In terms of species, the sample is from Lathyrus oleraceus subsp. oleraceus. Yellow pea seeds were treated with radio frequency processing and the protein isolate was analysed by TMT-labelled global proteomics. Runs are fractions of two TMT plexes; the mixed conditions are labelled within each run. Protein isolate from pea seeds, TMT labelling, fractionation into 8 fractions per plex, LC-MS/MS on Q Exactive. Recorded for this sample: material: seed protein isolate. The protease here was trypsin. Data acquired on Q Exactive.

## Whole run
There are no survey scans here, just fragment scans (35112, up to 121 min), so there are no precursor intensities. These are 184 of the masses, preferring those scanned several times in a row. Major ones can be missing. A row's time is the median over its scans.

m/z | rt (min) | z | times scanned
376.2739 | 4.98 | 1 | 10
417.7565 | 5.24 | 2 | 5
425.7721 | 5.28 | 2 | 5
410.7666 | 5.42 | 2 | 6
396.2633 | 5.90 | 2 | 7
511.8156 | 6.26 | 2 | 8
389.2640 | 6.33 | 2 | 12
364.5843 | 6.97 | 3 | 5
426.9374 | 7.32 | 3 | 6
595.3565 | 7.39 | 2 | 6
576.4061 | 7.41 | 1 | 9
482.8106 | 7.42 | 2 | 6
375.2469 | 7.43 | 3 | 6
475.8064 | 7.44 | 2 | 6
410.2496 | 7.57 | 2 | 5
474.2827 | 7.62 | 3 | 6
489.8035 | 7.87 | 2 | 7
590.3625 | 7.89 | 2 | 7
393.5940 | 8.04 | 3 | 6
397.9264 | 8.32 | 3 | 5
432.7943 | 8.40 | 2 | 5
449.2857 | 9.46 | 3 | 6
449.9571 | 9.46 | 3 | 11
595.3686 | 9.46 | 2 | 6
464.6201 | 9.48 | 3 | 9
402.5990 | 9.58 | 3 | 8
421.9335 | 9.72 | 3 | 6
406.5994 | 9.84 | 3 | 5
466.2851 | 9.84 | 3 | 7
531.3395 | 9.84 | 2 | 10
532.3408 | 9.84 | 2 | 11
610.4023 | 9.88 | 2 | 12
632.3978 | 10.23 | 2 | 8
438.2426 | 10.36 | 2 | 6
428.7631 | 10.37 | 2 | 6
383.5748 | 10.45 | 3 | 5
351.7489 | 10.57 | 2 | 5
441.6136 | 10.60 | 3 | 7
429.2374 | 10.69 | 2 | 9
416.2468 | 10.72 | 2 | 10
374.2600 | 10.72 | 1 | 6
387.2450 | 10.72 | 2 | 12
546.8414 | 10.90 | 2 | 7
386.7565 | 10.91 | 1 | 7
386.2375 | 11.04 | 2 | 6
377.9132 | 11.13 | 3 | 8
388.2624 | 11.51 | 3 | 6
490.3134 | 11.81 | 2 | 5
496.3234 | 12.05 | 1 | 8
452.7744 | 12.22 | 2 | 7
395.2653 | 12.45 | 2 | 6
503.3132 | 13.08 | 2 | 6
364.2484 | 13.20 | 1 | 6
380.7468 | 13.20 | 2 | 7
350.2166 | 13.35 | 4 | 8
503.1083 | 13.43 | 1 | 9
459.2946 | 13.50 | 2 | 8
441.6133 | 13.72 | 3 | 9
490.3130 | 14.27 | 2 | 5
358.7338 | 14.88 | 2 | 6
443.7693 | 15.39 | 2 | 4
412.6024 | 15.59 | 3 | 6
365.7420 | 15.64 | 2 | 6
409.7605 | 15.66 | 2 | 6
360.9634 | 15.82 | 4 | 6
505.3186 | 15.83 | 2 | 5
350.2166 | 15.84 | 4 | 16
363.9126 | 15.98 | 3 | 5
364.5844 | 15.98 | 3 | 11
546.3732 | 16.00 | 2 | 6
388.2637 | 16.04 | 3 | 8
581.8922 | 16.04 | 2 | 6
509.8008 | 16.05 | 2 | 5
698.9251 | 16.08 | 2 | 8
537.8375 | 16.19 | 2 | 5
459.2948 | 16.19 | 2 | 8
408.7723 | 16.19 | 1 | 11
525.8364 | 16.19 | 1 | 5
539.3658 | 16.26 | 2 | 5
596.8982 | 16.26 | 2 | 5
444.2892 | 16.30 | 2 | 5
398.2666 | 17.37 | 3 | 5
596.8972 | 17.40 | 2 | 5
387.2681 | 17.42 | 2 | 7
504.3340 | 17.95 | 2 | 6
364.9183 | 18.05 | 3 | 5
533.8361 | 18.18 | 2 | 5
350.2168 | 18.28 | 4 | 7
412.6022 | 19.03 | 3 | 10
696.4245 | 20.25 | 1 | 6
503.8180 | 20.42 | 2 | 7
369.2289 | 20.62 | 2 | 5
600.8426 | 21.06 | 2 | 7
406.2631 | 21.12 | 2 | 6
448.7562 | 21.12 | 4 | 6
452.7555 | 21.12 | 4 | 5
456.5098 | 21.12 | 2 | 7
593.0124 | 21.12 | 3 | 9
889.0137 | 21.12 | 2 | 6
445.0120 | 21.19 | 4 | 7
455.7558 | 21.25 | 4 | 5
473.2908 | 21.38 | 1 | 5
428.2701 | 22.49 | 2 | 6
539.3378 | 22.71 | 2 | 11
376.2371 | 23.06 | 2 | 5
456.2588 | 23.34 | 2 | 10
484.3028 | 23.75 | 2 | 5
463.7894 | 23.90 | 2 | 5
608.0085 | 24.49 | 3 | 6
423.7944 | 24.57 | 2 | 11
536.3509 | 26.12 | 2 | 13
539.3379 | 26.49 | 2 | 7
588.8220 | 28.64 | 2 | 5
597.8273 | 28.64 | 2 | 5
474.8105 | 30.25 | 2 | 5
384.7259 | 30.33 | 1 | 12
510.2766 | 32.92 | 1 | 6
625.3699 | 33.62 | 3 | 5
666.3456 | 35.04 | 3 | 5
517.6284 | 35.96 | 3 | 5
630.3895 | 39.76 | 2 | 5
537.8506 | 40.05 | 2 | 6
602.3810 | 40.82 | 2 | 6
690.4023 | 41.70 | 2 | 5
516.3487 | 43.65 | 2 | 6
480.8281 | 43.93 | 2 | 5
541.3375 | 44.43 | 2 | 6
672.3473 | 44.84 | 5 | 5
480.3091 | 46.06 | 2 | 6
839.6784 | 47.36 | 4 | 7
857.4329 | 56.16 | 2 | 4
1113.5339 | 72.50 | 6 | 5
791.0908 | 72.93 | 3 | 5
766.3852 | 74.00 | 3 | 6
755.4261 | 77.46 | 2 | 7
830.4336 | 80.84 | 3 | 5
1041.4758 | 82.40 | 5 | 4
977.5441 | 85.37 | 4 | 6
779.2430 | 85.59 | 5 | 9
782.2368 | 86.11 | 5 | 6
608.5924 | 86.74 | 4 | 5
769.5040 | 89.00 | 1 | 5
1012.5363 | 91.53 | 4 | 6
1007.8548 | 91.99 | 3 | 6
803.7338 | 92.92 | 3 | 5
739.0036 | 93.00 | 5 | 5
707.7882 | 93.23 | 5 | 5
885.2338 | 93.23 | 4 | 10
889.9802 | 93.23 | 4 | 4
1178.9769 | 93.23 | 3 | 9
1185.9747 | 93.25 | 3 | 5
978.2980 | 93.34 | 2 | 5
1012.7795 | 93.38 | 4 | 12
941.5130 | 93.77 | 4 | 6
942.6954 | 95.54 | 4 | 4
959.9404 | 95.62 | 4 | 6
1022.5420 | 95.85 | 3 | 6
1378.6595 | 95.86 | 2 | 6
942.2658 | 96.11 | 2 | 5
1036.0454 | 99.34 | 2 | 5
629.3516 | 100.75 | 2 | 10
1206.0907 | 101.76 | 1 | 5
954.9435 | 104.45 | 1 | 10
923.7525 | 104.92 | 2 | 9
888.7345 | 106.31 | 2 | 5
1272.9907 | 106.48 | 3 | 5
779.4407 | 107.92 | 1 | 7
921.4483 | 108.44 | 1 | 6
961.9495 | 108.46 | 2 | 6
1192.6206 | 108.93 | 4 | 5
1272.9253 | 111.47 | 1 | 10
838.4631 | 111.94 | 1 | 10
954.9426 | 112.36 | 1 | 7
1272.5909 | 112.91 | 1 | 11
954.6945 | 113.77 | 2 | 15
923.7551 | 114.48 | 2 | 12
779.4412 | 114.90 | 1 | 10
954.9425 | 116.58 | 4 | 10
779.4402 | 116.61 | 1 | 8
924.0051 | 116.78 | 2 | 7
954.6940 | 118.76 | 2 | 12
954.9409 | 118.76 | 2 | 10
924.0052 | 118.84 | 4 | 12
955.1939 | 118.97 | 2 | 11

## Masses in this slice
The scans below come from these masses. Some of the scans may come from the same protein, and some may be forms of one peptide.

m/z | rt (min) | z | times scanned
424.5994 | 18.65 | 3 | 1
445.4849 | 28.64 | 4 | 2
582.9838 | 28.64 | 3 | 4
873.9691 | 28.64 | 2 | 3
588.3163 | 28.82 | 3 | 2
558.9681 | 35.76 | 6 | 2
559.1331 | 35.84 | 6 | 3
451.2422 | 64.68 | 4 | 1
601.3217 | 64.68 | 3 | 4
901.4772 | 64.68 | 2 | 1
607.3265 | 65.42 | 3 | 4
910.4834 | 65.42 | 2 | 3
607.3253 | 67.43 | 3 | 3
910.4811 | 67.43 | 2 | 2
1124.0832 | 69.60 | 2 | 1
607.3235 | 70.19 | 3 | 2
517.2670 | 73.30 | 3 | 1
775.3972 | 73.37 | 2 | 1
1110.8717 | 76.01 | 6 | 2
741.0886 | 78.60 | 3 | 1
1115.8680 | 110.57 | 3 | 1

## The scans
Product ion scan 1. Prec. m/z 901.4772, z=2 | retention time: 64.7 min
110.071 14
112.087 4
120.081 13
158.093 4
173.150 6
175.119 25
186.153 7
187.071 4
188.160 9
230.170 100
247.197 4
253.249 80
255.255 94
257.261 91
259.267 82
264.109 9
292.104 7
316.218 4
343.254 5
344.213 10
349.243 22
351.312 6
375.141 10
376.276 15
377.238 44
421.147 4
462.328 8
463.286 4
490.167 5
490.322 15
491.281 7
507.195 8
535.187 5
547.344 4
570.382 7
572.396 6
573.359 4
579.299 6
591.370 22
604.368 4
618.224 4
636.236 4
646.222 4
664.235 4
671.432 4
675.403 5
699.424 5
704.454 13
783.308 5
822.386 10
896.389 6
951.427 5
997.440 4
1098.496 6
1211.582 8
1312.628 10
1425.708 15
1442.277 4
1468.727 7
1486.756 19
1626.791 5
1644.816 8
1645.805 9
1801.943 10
Interpreted peaks:
y1 +R 175.119
y5 579.299
y7 +NE 822.386
y8 +E 951.427
y9 +F 1098.496
y10 +L 1211.582
y11 +T 1312.628
y12 +L 1425.708
b1 +(+229.16)-F 377.238
b2 +L 490.322
b3 +T 591.370
b4 +L 704.454
y1-NH3 158.093
b3-H2O 573.359
a1 349.243
a2 462.328
p 1801.943
N(-17.03)GH internal 292.104
EN(-17.03)GH internal 421.147
H immonium 110.071
R-NH3 immonium 112.087
F immonium 120.081
intact tag 230.170
Assignment: (+229.16)-FLTLFENEN(-17.03)GHIR (weak, 45%); or (+229.16)-FLTLFEN(-17.03)ENGHIR (very weak, 25%); or something else (very weak, 30%)

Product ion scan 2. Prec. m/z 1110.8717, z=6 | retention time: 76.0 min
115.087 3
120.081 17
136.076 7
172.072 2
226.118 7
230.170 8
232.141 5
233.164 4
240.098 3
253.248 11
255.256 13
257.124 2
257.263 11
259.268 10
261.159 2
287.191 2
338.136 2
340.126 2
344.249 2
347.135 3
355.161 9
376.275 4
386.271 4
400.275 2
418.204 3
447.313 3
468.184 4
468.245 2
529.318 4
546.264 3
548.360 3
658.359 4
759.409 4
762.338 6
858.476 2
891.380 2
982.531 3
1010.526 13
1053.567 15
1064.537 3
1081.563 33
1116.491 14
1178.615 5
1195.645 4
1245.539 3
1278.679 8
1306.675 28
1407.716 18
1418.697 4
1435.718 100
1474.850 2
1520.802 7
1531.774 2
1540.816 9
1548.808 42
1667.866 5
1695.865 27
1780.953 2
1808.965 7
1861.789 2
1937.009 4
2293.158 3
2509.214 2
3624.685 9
Interpreted peaks: nothing assigned
Assignment: no reliable match

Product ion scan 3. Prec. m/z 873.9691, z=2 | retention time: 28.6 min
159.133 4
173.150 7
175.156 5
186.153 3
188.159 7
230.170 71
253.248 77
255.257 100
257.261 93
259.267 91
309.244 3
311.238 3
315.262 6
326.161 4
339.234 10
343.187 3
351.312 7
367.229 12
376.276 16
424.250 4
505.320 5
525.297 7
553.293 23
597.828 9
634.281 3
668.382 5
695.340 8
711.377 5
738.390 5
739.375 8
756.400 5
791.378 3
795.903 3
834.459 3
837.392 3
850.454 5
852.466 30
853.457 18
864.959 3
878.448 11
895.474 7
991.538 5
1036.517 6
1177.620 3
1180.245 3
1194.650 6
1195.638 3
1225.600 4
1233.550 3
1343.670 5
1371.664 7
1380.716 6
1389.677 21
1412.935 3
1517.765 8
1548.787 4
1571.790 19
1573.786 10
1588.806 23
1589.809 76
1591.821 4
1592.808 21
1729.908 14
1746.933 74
Interpreted peaks:
y1 +K(+229.16) 376.276
y2 +E 505.320
y3 +Y 668.382
y5 +PS 852.466
y7 +WR 1194.650
y7^2 597.828
y9 +GE 1380.716
b1 +(+229.16)-H 367.229
b2 +G 424.250
b3 +E 553.293
b4 +W 739.375
b5 +R 895.474
b9 1371.664
y4-NH3 738.390
y5-H2O 834.459
y6-NH3 991.538
y7-NH3 1177.620
b5-NH3 878.448
b8-NH3 1225.600
a1 339.234
a3 525.297
a4 711.377
a9 1343.670
p-H2O^2 864.959
p 1746.933
intact tag 230.170
Assignment: (+229.16)-HGEWRPSYEK(+229.16) (very strong, 99%)

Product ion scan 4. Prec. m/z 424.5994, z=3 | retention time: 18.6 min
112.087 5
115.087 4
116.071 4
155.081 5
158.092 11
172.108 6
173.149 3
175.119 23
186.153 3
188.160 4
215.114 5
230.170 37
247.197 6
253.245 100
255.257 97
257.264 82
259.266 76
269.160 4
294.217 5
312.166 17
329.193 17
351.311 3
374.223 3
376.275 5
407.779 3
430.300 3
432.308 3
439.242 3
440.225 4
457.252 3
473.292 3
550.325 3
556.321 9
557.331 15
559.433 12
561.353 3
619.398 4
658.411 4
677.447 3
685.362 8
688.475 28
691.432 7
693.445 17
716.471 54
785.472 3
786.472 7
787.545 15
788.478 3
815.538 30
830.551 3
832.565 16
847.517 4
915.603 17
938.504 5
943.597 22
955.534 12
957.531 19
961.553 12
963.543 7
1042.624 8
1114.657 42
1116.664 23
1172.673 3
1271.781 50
Interpreted peaks:
y1 +R 175.119
y3 +PG 329.193
y4 +Q 457.252
y5 +V 556.321
y6 +E 685.362
b1^2 +(+229.16)-K(+229.16) 294.217
b2 +E 716.471
b3 +V 815.538
b4 +Q 943.597
y1-NH3 158.092
y2-NH3 215.114
y3-NH3 312.166
y4-H2O 439.242
y4-NH3 440.225
a1 559.433
a2 688.475
a3 787.545
a4 915.603
p 1271.781
R-NH3 immonium 112.087
intact tag 230.170
Assignment: (+229.16)-K(+229.16)EVQPGR (very strong, 99%)

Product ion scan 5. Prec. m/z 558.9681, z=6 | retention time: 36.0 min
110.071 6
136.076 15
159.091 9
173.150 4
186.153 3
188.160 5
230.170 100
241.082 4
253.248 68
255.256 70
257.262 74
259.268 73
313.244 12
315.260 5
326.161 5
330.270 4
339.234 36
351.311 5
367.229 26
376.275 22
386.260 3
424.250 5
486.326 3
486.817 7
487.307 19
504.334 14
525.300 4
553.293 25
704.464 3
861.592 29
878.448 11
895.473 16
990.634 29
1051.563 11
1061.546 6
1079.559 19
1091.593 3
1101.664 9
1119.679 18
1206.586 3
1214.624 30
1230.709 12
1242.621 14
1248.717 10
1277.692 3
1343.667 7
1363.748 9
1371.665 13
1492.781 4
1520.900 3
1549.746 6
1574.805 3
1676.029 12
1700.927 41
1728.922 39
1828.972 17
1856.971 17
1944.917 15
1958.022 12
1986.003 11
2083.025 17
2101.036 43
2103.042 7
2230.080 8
Relative to scan 3, the neutral mass is about 1601.84 Da heavier. The peaks in common include that scan's b1, b2, b3, b5, b9 and y1.
Interpreted peaks:
y1 +K(+229.16) 376.275
y2 +Q 504.334
y3 +K(+229.16) 861.592
y4 +E 990.634
y5 +E 1119.679
y6 +E 1248.717
y7 +D 1363.748
y8 +E 1492.781
b1 +(+229.16)-H 367.229
b2 +G 424.250
b3 +E 553.293
b5 +WR 895.473
b7 +PS 1079.559
b8 +Y 1242.621
b9 +E 1371.665
b10 +K(+229.16) 1728.922
b11 +Q 1856.971
b13 +ED 2101.036
b14 +E 2230.080
y2-H2O 486.326
y2-NH3 487.307
y4-H2O^2 486.817
y5-H2O 1101.664
y6-H2O 1230.709
b5-NH3 878.448
b7-H2O 1061.546
b13-H2O 2083.025
a1 339.234
a3 525.300
a7 1051.563
a8 1214.624
a9 1343.667
a10 1700.927
H immonium 110.071
Y immonium 136.076
W immonium 159.091
intact tag 230.170
Assignment: (+229.16)-HGEWRPSYEK(+229.16)QEDEEEK(+229.16)QK(+229.16) (very strong, 99%)

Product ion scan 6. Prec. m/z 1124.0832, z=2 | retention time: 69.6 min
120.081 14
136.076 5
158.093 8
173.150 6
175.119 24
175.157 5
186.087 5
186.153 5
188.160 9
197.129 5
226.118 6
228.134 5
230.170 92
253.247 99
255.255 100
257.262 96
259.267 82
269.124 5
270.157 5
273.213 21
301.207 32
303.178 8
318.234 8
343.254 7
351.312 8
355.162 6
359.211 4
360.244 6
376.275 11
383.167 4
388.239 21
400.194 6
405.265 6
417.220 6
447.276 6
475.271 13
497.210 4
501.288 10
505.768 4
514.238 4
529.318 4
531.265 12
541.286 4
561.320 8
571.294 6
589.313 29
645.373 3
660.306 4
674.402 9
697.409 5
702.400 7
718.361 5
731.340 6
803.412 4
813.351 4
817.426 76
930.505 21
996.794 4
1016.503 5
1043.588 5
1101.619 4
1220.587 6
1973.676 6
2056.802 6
Interpreted peaks:
y1 +R 175.119
y2 +Q 303.178
y3 +N 417.220
y4 +N 531.265
y5 +E 660.306
y6 +A 731.340
b1 +(+229.16)-A 301.207
b2 +S 388.239
b3 +S 475.271
b4 +N 589.313
b5 +L 702.400
y1-NH3 158.093
y3-NH3 400.194
y4-NH3 514.238
a1 273.213
a2 360.244
a3 447.276
a4 561.320
a5 674.402
F immonium 120.081
intact tag 230.170
Assignment: (+229.16)-ASSNLNLVGFGINAENNQR (very strong, 99%)

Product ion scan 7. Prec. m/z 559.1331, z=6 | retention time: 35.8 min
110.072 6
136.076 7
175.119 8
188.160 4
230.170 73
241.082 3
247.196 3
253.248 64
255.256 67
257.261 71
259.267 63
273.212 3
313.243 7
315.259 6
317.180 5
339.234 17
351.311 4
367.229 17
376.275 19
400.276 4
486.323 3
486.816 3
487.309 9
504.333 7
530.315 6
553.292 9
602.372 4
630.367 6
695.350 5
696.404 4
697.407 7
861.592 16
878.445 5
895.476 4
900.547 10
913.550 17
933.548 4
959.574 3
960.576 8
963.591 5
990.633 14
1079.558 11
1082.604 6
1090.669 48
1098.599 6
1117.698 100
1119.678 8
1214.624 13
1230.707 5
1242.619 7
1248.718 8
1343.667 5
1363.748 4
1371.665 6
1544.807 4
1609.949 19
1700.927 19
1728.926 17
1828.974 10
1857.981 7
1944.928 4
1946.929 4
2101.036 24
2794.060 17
Compared with scan 3, this peptide measures about 1602.83 Da heavier. The peaks in common include scan 3's b1, b3, b5, b9 and y1.
Interpreted peaks:
y1 +K(+229.16) 376.275
y2 +Q 504.333
y3 +K(+229.16) 861.592
y4 +E 990.633
y5 +E 1119.678
y6 +E 1248.718
y7 +D 1363.748
b1 +(+229.16)-H 367.229
b3 +GE 553.292
b5 +WR 895.476
b7 +PS 1079.558
b8 +Y 1242.619
b9 +E 1371.665
b10 +K(+229.16) 1728.926
b11 +E 1857.981
y2-H2O 486.323
y2-NH3 487.309
y4-H2O^2 486.816
y6-H2O 1230.707
b5-NH3 878.445
a1 339.234
a8 1214.624
a9 1343.667
a10 1700.927
H immonium 110.072
Y immonium 136.076
intact tag 230.170
Assignment: (+229.16)-HGEWRPSYEK(+229.16)EEDEEEK(+229.16)QK(+229.16) (strong, 95%); or (+229.16)-HGEWRPSYEK(+229.16)QEDEEEK(+229.16)QK(+229.16) isolated at M+1 (very weak, 5%)

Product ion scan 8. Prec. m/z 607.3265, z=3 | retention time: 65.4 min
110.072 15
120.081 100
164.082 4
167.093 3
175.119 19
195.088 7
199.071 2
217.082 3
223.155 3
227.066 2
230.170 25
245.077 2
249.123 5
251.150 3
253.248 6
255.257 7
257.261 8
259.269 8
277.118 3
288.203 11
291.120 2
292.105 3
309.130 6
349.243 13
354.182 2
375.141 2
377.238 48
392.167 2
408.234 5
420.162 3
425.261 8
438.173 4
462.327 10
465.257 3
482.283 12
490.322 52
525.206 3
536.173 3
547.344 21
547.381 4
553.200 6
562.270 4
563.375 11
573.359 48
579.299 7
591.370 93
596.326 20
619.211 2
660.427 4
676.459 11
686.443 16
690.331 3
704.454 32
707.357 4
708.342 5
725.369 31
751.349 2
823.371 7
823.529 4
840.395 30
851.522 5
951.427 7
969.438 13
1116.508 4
Interpreted peaks:
y1 +R 175.119
y2 +I 288.203
y3 +H 425.261
y4 +G 482.283
y5 +N 596.326
y6 +E 725.369
y7 +N(+0.98) 840.395
y8 +E 969.438
y9 +F 1116.508
b1 +(+229.16)-F 377.238
b2 +L 490.322
b3 +T 591.370
b4 +L 704.454
b5 +F 851.522
y3-NH3 408.234
y4-NH3 465.257
y5-NH3 579.299
y6-H2O 707.357
y6-NH3 708.342
y6-H2O^2 354.182
y7-NH3 823.371
y8-H2O 951.427
b3-H2O 573.359
b4-H2O 686.443
a1 349.243
a2 462.327
a3 563.375
a4 676.459
a5 823.529
GH-CO internal 167.093
GH internal 195.088
EN(+0.98)-CO internal 217.082
HI-CO internal 223.155
EN(+0.98)-H2O internal 227.066
EN(+0.98) internal 245.077
FE-CO internal 249.123
HI internal 251.150
FE internal 277.118
NGH internal 309.130
ENGH internal 438.173
H immonium 110.072
F immonium 120.081
intact tag 230.170
Assignment: (+229.16)-FLTLFEN(+0.98)ENGHIR (very strong, 99%)

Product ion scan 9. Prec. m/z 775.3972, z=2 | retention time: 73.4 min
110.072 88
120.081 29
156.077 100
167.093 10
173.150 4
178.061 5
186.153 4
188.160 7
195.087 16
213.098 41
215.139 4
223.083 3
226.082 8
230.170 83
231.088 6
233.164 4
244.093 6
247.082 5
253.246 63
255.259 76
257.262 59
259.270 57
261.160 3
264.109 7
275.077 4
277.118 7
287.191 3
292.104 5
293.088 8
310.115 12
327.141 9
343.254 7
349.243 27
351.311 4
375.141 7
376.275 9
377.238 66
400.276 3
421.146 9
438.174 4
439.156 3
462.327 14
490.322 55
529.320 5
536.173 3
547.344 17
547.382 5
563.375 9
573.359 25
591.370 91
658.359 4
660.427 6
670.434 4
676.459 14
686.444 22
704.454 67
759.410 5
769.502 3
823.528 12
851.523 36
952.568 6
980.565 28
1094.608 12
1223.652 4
Compared with scan 8, this peptide measures about 270.18 Da lighter. The peaks in common include that scan's b1, b2, b3, b4 and b5.
Interpreted peaks:
y1 +H 156.077
y2 +G 213.098
y3 +N 327.141
b1 +(+229.16)-F 377.238
b2 +L 490.322
b3 +T 591.370
b4 +L 704.454
b5 +F 851.523
b6 +E 980.565
b7 +N 1094.608
b8 +E 1223.652
y2-H2O 195.087
y3-NH3 310.115
y4-H2O 438.174
y4-NH3 439.156
b3-H2O 573.359
b4-H2O 686.444
a1 349.243
a2 462.327
a3 563.375
a4 676.459
a5 823.528
a6 952.568
LT internal 215.139
EN-H2O internal 226.082
LF-CO internal 233.164
EN internal 244.093
LF internal 261.160
FE internal 277.118
H immonium 110.072
F immonium 120.081
intact tag 230.170
Assignment: (+229.16)-FLTLFENENGH (very strong, 99%)

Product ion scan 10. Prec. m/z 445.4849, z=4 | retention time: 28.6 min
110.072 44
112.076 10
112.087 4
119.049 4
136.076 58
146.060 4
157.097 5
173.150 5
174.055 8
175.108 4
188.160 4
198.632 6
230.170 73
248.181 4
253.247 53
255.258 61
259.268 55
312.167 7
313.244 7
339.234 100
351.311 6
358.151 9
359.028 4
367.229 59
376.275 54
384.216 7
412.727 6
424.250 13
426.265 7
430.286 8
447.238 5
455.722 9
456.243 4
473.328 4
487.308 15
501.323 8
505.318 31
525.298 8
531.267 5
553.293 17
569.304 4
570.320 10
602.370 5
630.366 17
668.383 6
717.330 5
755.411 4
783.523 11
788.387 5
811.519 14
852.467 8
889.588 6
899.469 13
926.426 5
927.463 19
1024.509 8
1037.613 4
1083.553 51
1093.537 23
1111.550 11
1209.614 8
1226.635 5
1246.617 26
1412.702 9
Relative to scan 3, this peptide measures about 31.99 Da heavier. The peaks in common include scan 3's b1, b2, b3, y1, y2, y3 and y5. Moved by the same mass: scan 3's b5 to 927.463, y7 to 1226.635, y9 to 1412.702.
Interpreted peaks:
y1 +K(+229.16) 376.275
y2 +E 505.318
y3 +Y 668.383
y4 +S 755.411
y5 +P 852.467
y7 +W(+31.99)R 1226.635
y9 +GE 1412.702
b1 +(+229.16)-H 367.229
b2 +G 424.250
b3 +E 553.293
b5 +W(+31.99)R 927.463
b6 +P 1024.509
b7 +S 1111.550
y2-H2O 487.308
y7-NH3 1209.614
b5-NH3^2 455.722
b7-H2O 1093.537
a1 339.234
a3 525.298
a5 899.469
a7 1083.553
H immonium 110.072
R-NH3 immonium 112.087
Y immonium 136.076
intact tag 230.170
Assignment: (+229.16)-HGEW(+31.99)RPSYEK(+229.16) (strong, 90%)

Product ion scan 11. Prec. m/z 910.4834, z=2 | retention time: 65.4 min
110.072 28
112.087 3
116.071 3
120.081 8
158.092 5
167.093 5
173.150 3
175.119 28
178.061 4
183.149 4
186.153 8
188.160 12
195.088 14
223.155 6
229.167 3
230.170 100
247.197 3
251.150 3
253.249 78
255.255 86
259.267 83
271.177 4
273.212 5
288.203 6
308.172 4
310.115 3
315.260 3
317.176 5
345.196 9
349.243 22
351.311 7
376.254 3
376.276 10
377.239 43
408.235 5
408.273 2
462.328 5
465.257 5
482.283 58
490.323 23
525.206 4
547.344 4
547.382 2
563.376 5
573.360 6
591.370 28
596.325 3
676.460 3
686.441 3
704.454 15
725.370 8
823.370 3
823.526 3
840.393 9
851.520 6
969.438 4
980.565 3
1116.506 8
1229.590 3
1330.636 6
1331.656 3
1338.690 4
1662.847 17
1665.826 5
Same neutral mass as scan 8, at another charge and at about the same time. A modification may sit on another residue here, which would move the fragments between the two sites. Shared peaks include scan 8's b4, b5, y1, y2, y4, y7, y8 and y9.
Interpreted peaks:
y1 +R 175.119
y2 +I 288.203
y4 +GH 482.283
y7 +NEN(+0.98) 840.393
y8 +E 969.438
y9 +F 1116.506
y10 +L 1229.590
y11 +T 1330.636
b1 +(+229.16)-F 377.239
b2 +L 490.323
b3 +T 591.370
b4 +L 704.454
b5 +F 851.520
b6 +E 980.565
y1-NH3 158.092
y2-NH3 271.177
y3-NH3 408.235
y4-NH3 465.257
y7-NH3 823.370
b3-H2O 573.360
b4-H2O 686.441
a1 349.243
a2 462.328
a3 563.376
a4 676.460
a5 823.526
GHI internal 308.172
N(+0.98)GH internal 310.115
H immonium 110.072
R-NH3 immonium 112.087
F immonium 120.081
intact tag 230.170
Assignment: (+229.16)-FLTLFENEN(+0.98)GHIR (weak, 60%); or (+229.16)-FLTLFEN(+0.98)ENGHIR (weak, 40%)

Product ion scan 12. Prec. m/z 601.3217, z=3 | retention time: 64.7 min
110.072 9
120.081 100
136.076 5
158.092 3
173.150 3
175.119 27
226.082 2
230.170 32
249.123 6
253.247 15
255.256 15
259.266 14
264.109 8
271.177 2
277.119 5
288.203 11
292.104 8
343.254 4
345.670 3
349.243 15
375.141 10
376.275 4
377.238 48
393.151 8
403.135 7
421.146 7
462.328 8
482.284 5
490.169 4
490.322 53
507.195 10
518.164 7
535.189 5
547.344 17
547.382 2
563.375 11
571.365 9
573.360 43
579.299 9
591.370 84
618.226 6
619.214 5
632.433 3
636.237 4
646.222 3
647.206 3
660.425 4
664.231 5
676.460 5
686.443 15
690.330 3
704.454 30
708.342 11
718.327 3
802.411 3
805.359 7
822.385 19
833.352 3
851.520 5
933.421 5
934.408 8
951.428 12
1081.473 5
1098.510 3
Compared with scan 8, the neutral mass is about 18.01 Da lighter. The peaks in common include scan 8's b1, b2, b3, b4, b5, y1, y2 and y4. Shifted by that mass: scan 8's y7 to 822.385, y8 to 951.428.
Interpreted peaks:
y1 +R 175.119
y2 +I 288.203
y4 +GH 482.284
y5 +N(-17.03) 579.299
y6 +E 708.342
y7 +N 822.385
y8 +E 951.428
b1 +(+229.16)-F 377.238
b2 +L 490.322
b3 +T 591.370
b4 +L 704.454
b5 +F 851.520
y1-NH3 158.092
y2-NH3 271.177
y6-H2O 690.330
y6-H2O^2 345.670
y7-NH3 805.359
y8-H2O 933.421
y8-NH3 934.408
y9-NH3 1081.473
b3-H2O 573.360
b4-H2O 686.443
a1 349.243
a2 462.328
a3 563.375
a4 676.460
FE-CO internal 249.123
FE internal 277.119
N(-17.03)GH internal 292.104
EN(-17.03)GH internal 421.146
H immonium 110.072
F immonium 120.081
intact tag 230.170
Assignment: (+229.16)-FLTLFENEN(-17.03)GHIR (moderate, 70%); or something else (very weak, 30%)

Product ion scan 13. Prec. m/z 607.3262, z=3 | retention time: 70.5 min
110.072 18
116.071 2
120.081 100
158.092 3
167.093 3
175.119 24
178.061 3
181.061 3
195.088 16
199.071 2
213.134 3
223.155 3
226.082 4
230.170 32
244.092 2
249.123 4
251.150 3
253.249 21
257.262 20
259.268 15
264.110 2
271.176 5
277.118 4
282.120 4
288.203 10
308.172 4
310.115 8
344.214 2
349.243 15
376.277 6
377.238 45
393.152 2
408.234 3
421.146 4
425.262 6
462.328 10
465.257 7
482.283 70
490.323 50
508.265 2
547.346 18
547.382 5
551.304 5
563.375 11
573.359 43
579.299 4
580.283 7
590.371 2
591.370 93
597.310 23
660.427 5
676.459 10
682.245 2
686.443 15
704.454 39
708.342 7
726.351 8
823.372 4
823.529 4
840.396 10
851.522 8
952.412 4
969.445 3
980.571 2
The same precursor as scan 8, but 5 min later. A modification may sit on another residue here, which would move the fragments between the two sites. Recurring here: scan 8's b4, b5, y1, y2, y3, y4, y7 and y8.
Interpreted peaks:
y1 +R 175.119
y2 +I 288.203
y3 +H 425.262
y3^2 213.134
y4 +G 482.283
y5 +N(+0.98) 597.310
y6 +E 726.351
y7 +N 840.396
y8 +E 969.445
b1 +(+229.16)-F 377.238
b2 +L 490.323
b3 +T 591.370
b4 +L 704.454
b5 +F 851.522
b6 +E 980.571
y1-NH3 158.092
y2-NH3 271.176
y3-NH3 408.234
y4-NH3 465.257
y5-NH3 580.283
y6-H2O 708.342
y7-NH3 823.372
y8-NH3 952.412
b3-H2O 573.359
b4-H2O 686.443
a1 349.243
a2 462.328
a3 563.375
a4 676.459
a5 823.529
GH-CO internal 167.093
GH internal 195.088
HI-CO internal 223.155
EN-H2O internal 226.082
EN internal 244.092
FE-CO internal 249.123
HI internal 251.150
FE internal 277.118
GHI internal 308.172
N(+0.98)GH internal 310.115
H immonium 110.072
F immonium 120.081
intact tag 230.170
Assignment: (+229.16)-FLTLFENEN(+0.98)GHIR (very strong, 99%)

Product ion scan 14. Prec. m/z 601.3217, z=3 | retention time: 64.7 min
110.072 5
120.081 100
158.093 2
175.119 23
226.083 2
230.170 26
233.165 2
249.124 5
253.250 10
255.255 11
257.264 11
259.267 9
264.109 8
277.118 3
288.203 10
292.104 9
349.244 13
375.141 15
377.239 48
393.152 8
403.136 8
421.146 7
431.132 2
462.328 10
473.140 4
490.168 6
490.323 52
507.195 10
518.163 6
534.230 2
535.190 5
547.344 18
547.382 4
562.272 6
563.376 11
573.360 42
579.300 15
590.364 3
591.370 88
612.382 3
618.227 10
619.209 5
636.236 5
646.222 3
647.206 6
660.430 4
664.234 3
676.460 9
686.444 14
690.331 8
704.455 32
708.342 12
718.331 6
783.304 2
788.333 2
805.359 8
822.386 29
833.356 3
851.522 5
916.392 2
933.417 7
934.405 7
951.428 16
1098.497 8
Relative to scan 13, this peptide measures about 18.01 Da lighter. Shared peaks include that scan's b1, b2, b3, b4, b5, y1 and y2. Shifted by that mass: scan 13's y5 to 579.300, y6 to 708.342, y7 to 822.386, y8 to 951.428.
Interpreted peaks:
y1 +R 175.119
y2 +I 288.203
y5 +N(-17.03)GH 579.300
y6 +E 708.342
y7 +N 822.386
y8 +E 951.428
y9 +F 1098.497
b1 +(+229.16)-F 377.239
b2 +L 490.323
b3 +T 591.370
b4 +L 704.455
b5 +F 851.522
y1-NH3 158.093
y5-NH3 562.272
y6-H2O 690.331
y7-NH3 805.359
y8-H2O 933.417
y8-NH3 934.405
b3-H2O 573.360
b4-H2O 686.444
a1 349.244
a2 462.328
a3 563.376
a4 676.460
FE-CO internal 249.124
FE internal 277.118
N(-17.03)GH internal 292.104
EN(-17.03)GH internal 421.146
H immonium 110.072
F immonium 120.081
intact tag 230.170
Assignment: (+229.16)-FLTLFENEN(-17.03)GHIR (moderate, 70%); or something else (very weak, 30%)

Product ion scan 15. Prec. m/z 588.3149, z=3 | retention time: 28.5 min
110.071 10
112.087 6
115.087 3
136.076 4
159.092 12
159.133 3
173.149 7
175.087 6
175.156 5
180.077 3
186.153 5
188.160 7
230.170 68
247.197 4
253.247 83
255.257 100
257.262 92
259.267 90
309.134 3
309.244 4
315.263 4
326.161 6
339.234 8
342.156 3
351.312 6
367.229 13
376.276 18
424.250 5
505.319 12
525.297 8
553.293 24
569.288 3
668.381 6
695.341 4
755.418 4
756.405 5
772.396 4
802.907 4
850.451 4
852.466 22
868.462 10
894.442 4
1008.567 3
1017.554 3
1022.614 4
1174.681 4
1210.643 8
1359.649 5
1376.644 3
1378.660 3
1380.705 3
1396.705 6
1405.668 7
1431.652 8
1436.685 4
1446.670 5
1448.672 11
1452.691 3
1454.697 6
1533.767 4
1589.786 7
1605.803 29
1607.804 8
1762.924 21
Against scan 3, the neutral mass is about 16.00 Da heavier. The peaks in common include scan 3's b1, b2, b3, y1, y2, y3 and y5. Shifted by that mass: that scan's y7 to 1210.643, y9 to 1396.705.
Interpreted peaks:
y1 +K(+229.16) 376.276
y2 +E 505.319
y3 +Y 668.381
y4 +S 755.418
y5 +P 852.466
y6 +R 1008.567
y7 +W(+15.99) 1210.643
y9 +GE 1396.705
b1 +(+229.16)-H 367.229
b2 +G 424.250
b3 +E 553.293
b5-NH3 894.442
a1 339.234
a3 525.297
p 1762.924
H immonium 110.071
R-NH3 immonium 112.087
Y immonium 136.076
W immonium 159.092
intact tag 230.170
Assignment: (+229.16)-HGEW(+15.99)RPSYEK(+229.16) (moderate, 75%); or (+229.16)-HGEWRP(+15.99)SYEK(+229.16) (very weak, 10%)

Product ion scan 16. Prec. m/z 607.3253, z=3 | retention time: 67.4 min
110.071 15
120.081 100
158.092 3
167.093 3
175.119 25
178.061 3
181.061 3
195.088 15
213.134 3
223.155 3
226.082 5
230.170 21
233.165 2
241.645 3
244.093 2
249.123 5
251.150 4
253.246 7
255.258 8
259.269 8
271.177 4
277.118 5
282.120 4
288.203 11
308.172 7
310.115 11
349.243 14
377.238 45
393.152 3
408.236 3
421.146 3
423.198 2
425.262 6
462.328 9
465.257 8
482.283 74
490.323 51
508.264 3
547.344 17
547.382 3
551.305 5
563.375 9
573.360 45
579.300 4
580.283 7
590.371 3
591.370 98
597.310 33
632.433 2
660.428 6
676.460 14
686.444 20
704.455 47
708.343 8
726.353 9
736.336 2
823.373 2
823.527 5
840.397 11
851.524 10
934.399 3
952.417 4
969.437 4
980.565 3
The same precursor as scan 13, but 3 min earlier. Recurring here: that scan's y2, y3, y3^2, y4, y5, y6, y7 and y8.
Interpreted peaks:
y1 +R 175.119
y2 +I 288.203
y3 +H 425.262
y3^2 213.134
y4 +G 482.283
y4^2 241.645
y5 +N(+0.98) 597.310
y6 +E 726.353
y7 +N 840.397
y8 +E 969.437
b1 +(+229.16)-F 377.238
b2 +L 490.323
b3 +T 591.370
b4 +L 704.455
b5 +F 851.524
b6 +E 980.565
y1-NH3 158.092
y2-NH3 271.177
y3-NH3 408.236
y4-NH3 465.257
y5-NH3 580.283
y6-H2O 708.343
y7-NH3 823.373
y8-NH3 952.417
b3-H2O 573.360
b4-H2O 686.444
a1 349.243
a2 462.328
a3 563.375
a4 676.460
a5 823.527
GH-CO internal 167.093
GH internal 195.088
HI-CO internal 223.155
EN-H2O internal 226.082
EN internal 244.093
FE-CO internal 249.123
HI internal 251.150
FE internal 277.118
GHI internal 308.172
N(+0.98)GH internal 310.115
N(+0.98)GHI internal 423.198
H immonium 110.071
F immonium 120.081
intact tag 230.170
Assignment: (+229.16)-FLTLFENEN(+0.98)GHIR (very strong, 99%)

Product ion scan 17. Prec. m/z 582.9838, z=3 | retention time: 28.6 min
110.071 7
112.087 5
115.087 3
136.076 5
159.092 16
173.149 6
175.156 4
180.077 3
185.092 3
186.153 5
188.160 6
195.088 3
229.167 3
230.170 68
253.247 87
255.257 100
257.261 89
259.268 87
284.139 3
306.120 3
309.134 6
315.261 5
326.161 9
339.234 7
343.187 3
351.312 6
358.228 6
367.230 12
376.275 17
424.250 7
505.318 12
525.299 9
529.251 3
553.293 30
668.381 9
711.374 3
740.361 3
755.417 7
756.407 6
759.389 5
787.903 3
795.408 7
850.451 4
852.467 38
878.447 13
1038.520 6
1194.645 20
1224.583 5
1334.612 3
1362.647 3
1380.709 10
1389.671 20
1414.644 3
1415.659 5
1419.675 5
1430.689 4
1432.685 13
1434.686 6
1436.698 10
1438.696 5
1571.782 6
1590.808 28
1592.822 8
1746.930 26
The same neutral mass as scan 3, in a different charge state and at about the same time. Recurring here: that scan's b2, b3, y1, y2, y3, y5, y7 and y9.
Interpreted peaks:
y1 +K(+229.16) 376.275
y2 +E 505.318
y3 +Y 668.381
y4 +S 755.417
y5 +P 852.467
y7 +WR 1194.645
y9 +GE 1380.709
b1 +(+229.16)-H 367.230
b2 +G 424.250
b3 +E 553.293
b5-NH3 878.447
a1 339.234
a3 525.299
p 1746.930
GEWR internal 529.251
H immonium 110.071
R-NH3 immonium 112.087
Y immonium 136.076
W immonium 159.092
intact tag 230.170
Assignment: (+229.16)-HGEWRPSYEK(+229.16) (very strong, 99%)

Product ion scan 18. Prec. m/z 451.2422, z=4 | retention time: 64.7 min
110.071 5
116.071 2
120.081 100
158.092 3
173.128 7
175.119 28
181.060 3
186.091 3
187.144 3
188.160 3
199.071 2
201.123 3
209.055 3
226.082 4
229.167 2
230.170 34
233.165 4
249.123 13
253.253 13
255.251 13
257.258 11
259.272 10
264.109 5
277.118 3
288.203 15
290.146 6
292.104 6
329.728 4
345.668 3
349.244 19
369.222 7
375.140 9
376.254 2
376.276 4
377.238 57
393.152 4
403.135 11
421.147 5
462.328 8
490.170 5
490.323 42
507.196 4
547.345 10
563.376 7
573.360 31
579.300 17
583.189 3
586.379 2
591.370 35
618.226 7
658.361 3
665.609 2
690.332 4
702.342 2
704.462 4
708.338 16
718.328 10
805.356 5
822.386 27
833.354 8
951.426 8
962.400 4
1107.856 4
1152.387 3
Against scan 16, this peptide measures about 18.01 Da lighter. The peaks in common include that scan's b1, b2, b3, y1 and y2. Moved by the same mass: that scan's y5 to 579.300, y6 to 708.338, y7 to 822.386, y8 to 951.426.
Interpreted peaks:
y1 +R 175.119
y2 +I 288.203
y5 +N(-17.03)GH 579.300
y6 +E 708.338
y7 +N 822.386
y8 +E 951.426
b1 +(+229.16)-F 377.238
b2 +L 490.323
b3 +T 591.370
y1-NH3 158.092
y6-H2O 690.332
y6-H2O^2 345.668
y7-NH3 805.356
b3-H2O 573.360
a1 349.244
a2 462.328
a3 563.376
FE-CO internal 249.123
FE internal 277.118
N(-17.03)GH internal 292.104
EN(-17.03)GH internal 421.147
H immonium 110.071
F immonium 120.081
intact tag 230.170
Assignment: (+229.16)-FLTLFENEN(-17.03)GHIR (moderate, 70%); or something else (very weak, 30%)

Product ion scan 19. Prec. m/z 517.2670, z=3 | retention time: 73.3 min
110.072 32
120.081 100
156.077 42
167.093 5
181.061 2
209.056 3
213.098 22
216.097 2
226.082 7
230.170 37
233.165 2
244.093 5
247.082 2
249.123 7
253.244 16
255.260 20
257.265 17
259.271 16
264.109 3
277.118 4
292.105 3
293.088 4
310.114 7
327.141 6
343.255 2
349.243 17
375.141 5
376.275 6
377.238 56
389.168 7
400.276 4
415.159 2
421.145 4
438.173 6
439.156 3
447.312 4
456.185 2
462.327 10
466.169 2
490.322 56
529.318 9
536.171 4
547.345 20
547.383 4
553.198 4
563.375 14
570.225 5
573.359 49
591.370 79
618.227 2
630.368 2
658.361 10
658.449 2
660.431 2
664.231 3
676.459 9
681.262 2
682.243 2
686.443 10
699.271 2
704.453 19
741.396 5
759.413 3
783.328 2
The same neutral mass as scan 9, in a different charge state and at about the same time. Shared peaks include scan 9's b1, b2, b3, b4, y1, y2 and y3.
Interpreted peaks:
y1 +H 156.077
y2 +G 213.098
y3 +N 327.141
y4 +E 456.185
y5 +N 570.225
y6 +E 699.271
b1 +(+229.16)-F 377.238
b2 +L 490.322
b3 +T 591.370
b4 +L 704.453
y3-NH3 310.114
y4-H2O 438.173
y4-NH3 439.156
y5-NH3 553.198
y6-H2O 681.262
y6-NH3 682.243
y7-NH3^2 415.159
b3-H2O 573.359
b4-H2O 686.443
a1 349.243
a2 462.327
a3 563.375
a4 676.459
EN-CO internal 216.097
EN-H2O internal 226.082
EN internal 244.093
FE-CO internal 249.123
FE internal 277.118
H immonium 110.072
F immonium 120.081
intact tag 230.170
Assignment: (+229.16)-FLTLFENENGH (very strong, 99%)

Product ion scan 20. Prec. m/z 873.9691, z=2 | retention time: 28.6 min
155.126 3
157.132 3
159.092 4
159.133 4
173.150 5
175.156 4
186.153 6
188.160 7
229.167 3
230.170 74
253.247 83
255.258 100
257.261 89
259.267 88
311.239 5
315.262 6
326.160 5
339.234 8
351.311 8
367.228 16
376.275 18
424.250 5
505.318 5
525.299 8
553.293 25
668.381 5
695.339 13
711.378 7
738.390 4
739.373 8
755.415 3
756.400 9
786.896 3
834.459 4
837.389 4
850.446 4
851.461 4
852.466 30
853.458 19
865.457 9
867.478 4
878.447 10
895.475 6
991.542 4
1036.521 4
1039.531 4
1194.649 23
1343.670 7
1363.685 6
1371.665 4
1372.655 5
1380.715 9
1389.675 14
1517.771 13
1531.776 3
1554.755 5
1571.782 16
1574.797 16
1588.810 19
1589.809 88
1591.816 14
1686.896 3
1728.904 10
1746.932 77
Same precursor as scan 3 and at about the same time. The peaks in common include scan 3's b5, b9, y1, y2, y3, y5, y7 and y9.
Interpreted peaks:
y1 +K(+229.16) 376.275
y2 +E 505.318
y3 +Y 668.381
y4 +S 755.415
y5 +P 852.466
y7 +WR 1194.649
y9 +GE 1380.715
b1 +(+229.16)-H 367.228
b2 +G 424.250
b3 +E 553.293
b4 +W 739.373
b5 +R 895.475
b9 1371.665
y4-NH3 738.390
y5-H2O 834.459
y6-NH3 991.542
y9-NH3 1363.685
b5-NH3 878.447
a1 339.234
a3 525.299
a4 711.378
a5 867.478
a9 1343.670
p-NH3^2 865.457
p 1746.932
W immonium 159.092
intact tag 230.170
Assignment: (+229.16)-HGEWRPSYEK(+229.16) (very strong, 99%)

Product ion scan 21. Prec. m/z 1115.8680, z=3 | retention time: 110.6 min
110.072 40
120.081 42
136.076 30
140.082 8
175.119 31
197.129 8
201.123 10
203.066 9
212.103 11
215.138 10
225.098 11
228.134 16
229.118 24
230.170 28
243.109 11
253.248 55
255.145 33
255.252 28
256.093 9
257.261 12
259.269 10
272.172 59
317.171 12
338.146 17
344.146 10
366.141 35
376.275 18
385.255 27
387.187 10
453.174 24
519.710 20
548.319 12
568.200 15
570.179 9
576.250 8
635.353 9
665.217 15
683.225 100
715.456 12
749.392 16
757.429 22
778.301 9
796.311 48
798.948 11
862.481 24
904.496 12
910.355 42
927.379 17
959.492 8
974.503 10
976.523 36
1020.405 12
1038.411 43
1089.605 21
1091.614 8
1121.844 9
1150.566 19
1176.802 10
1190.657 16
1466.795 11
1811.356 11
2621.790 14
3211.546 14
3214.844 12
Interpreted peaks:
y1 +R 175.119
y2 +P 272.172
y3 +L 385.255
y4 +Y 548.319
y5 +S 635.353
y6 +N 749.392
y7 +L 862.481
y8 +N 976.523
y9 +L 1089.605
y10 +T 1190.657
b3 +(+42.01)-ADH 366.141
b4 +S 453.174
b5 +D 568.200
b6 +D 683.225
b7 +L 796.311
b8 +N 910.355
b9 +Q 1038.411
b9^2 519.710
b10^2 +L 576.250
y2-NH3 255.145
y8-NH3 959.492
b6-H2O 665.217
b7-H2O 778.301
b9-H2O 1020.405
a3 338.146
TL-H2O internal 197.129
DL-CO internal 201.123
SD internal 203.066
TL internal 215.138
HS internal 225.098
LN internal 228.134
DL internal 229.118
NQ internal 243.109
DDL internal 344.146
LDSA internal 387.187
H immonium 110.072
F immonium 120.081
Y immonium 136.076
Assignment: (+42.01)-ADHSDDLNQLLDSALDDFQTLNLNSYLPR (very strong, 99%)

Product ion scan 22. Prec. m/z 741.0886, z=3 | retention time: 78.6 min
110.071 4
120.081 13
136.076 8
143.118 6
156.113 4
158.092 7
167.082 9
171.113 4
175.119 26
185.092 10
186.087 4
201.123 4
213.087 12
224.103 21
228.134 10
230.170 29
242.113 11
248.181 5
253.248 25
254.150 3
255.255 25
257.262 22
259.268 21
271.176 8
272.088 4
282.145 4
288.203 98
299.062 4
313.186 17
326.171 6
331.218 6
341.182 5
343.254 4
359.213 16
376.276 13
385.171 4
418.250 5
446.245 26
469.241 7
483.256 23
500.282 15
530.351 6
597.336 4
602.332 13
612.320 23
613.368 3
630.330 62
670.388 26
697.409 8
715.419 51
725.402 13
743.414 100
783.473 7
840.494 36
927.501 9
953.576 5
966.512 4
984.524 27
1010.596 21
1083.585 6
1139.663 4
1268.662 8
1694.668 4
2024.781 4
Interpreted peaks:
y1 +R 175.119
y2 +L 288.203
y4 +PD 500.282
y5 +L 613.368
y6 +G 670.388
y7 +L 783.473
y8 +G 840.494
y9 +L 953.576
y10 +G 1010.596
b1 +(+229.16)-E 359.213
b2 +S 446.245
b4 +PS 630.330
b5 +L 743.414
b7 +PS 927.501
b8 +G 984.524
b9 +V 1083.585
b11 +QG 1268.662
y1-NH3 158.092
y2-NH3 271.176
y4-NH3 483.256
b4-H2O 612.320
b5-H2O 725.402
b8-H2O 966.512
a1 331.218
a2 418.250
a4 602.332
a5 715.419
GL-CO internal 143.118
SP-H2O internal 167.082
GL internal 171.113
SP internal 185.092
QG internal 186.087
SL internal 201.123
PD internal 213.087
PSG-H2O internal 224.103
VQ internal 228.134
PSG internal 242.113
LPD internal 326.171
PSGV internal 341.182
PSGVQ internal 469.241
intact tag 230.170
Assignment: (+229.16)-ESPSLPSGVQGLGLGLPDLR (very strong, 99%)

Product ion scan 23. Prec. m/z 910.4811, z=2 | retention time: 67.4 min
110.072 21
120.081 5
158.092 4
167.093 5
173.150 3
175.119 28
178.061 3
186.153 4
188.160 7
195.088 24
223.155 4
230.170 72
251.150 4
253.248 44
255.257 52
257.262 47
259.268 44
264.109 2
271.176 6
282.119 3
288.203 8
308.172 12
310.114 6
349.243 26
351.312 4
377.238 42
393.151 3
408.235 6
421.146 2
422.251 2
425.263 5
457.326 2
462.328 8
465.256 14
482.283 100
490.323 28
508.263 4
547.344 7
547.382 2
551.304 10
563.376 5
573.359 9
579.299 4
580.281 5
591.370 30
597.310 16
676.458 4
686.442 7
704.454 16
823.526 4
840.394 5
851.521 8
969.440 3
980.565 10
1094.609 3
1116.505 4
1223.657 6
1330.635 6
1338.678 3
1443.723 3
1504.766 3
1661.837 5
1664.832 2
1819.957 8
Same neutral mass as scan 16, in a different charge state and at about the same time. The peaks in common include that scan's b6, y1, y2, y3, y4, y5, y7 and y8.
Interpreted peaks:
y1 +R 175.119
y2 +I 288.203
y3 +H 425.263
y4 +G 482.283
y5 +N(+0.98) 597.310
y7 +NE 840.394
y8 +E 969.440
y9 +F 1116.505
y11 +TL 1330.635
y12 +L 1443.723
b1 +(+229.16)-F 377.238
b2 +L 490.323
b3 +T 591.370
b4 +L 704.454
b5 +F 851.521
b6 +E 980.565
b7 +N 1094.609
b8 +E 1223.657
b9 +N(+0.98) 1338.678
y1-NH3 158.092
y2-NH3 271.176
y3-NH3 408.235
y4-NH3 465.256
y5-NH3 580.281
b3-H2O 573.359
b4-H2O 686.442
a1 349.243
a2 462.328
a3 563.376
a4 676.458
a5 823.526
p 1819.957
GH-CO internal 167.093
GH internal 195.088
HI-CO internal 223.155
HI internal 251.150
GHI internal 308.172
N(+0.98)GH internal 310.114
H immonium 110.072
F immonium 120.081
intact tag 230.170
Assignment: (+229.16)-FLTLFENEN(+0.98)GHIR (very strong, 99%)

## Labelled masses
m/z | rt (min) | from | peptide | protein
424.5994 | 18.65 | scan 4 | (+229.16)-K(+229.16)EVQPGR | cvc (or a close relative)
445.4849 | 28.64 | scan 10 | (+229.16)-HGEW(+31.99)RPSYEK(+229.16) | cvc (or a close relative)
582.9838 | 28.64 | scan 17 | (+229.16)-HGEWRPSYEK(+229.16) | cvc (or a close relative)
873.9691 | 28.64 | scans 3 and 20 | (+229.16)-HGEWRPSYEK(+229.16) | cvc (or a close relative)
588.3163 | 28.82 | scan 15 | (+229.16)-HGEW(+15.99)RPSYEK(+229.16) (site uncertain) | cvc (or a close relative)
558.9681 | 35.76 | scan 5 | (+229.16)-HGEWRPSYEK(+229.16)QEDEEEK(+229.16)QK(+229.16) | cvc
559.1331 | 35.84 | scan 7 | (+229.16)-HGEWRPSYEK(+229.16)EEDEEEK(+229.16)QK(+229.16) | cvc (or a close relative)
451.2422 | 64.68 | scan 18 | (+229.16)-FLTLFENEN(-17.03)GHIR (uncertain) | cvc (or a close relative), if the peptide is right
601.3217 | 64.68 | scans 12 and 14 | (+229.16)-FLTLFENEN(-17.03)GHIR (uncertain) | cvc (or a close relative), if the peptide is right
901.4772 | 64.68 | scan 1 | (+229.16)-FLTLFENEN(-17.03)GHIR (only a guess) | cvc (or a close relative), if the peptide is right
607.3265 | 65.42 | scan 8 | (+229.16)-FLTLFEN(+0.98)ENGHIR | cvc (or a close relative)
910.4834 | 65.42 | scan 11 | (+229.16)-FLTLFENEN(+0.98)GHIR (site uncertain) | cvc (or a close relative)
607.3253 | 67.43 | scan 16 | (+229.16)-FLTLFENEN(+0.98)GHIR | cvc (or a close relative)
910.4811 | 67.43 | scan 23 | (+229.16)-FLTLFENEN(+0.98)GHIR | cvc (or a close relative)
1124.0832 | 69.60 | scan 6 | (+229.16)-ASSNLNLVGFGINAENNQR | a variant or close relative of cvc
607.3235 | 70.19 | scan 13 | (+229.16)-FLTLFENEN(+0.98)GHIR | cvc (or a close relative)
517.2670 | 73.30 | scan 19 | (+229.16)-FLTLFENENGH | cvc (or a close relative)
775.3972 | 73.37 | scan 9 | (+229.16)-FLTLFENENGH | cvc (or a close relative)
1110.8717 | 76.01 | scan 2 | no label | -
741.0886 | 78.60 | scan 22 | (+229.16)-ESPSLPSGVQGLGLGLPDLR | Uncharacterized protein (A0A9D5ASS7)
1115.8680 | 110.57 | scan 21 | (+42.01)-ADHSDDLNQLLDSALDDFQTLNLNSYLPR | Uncharacterized protein (A0A9D5ASS7)

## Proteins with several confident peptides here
- Scans 3, 4, 5, 6, 7, 8, 9, 10, 11, 13, 15, 16, 17, 19, 20 and 23: 7 peptides of Convicilin (cvc, Q9M3X6) or of its close relatives. Scans 1, 12, 14 and 18 may belong here too.
- Scans 21 and 22: 2 peptides of Uncharacterized protein (KIW84_042216, A0A9D5ASS7). These scans cover residues 2-30 and 40-59 of its 248 residues.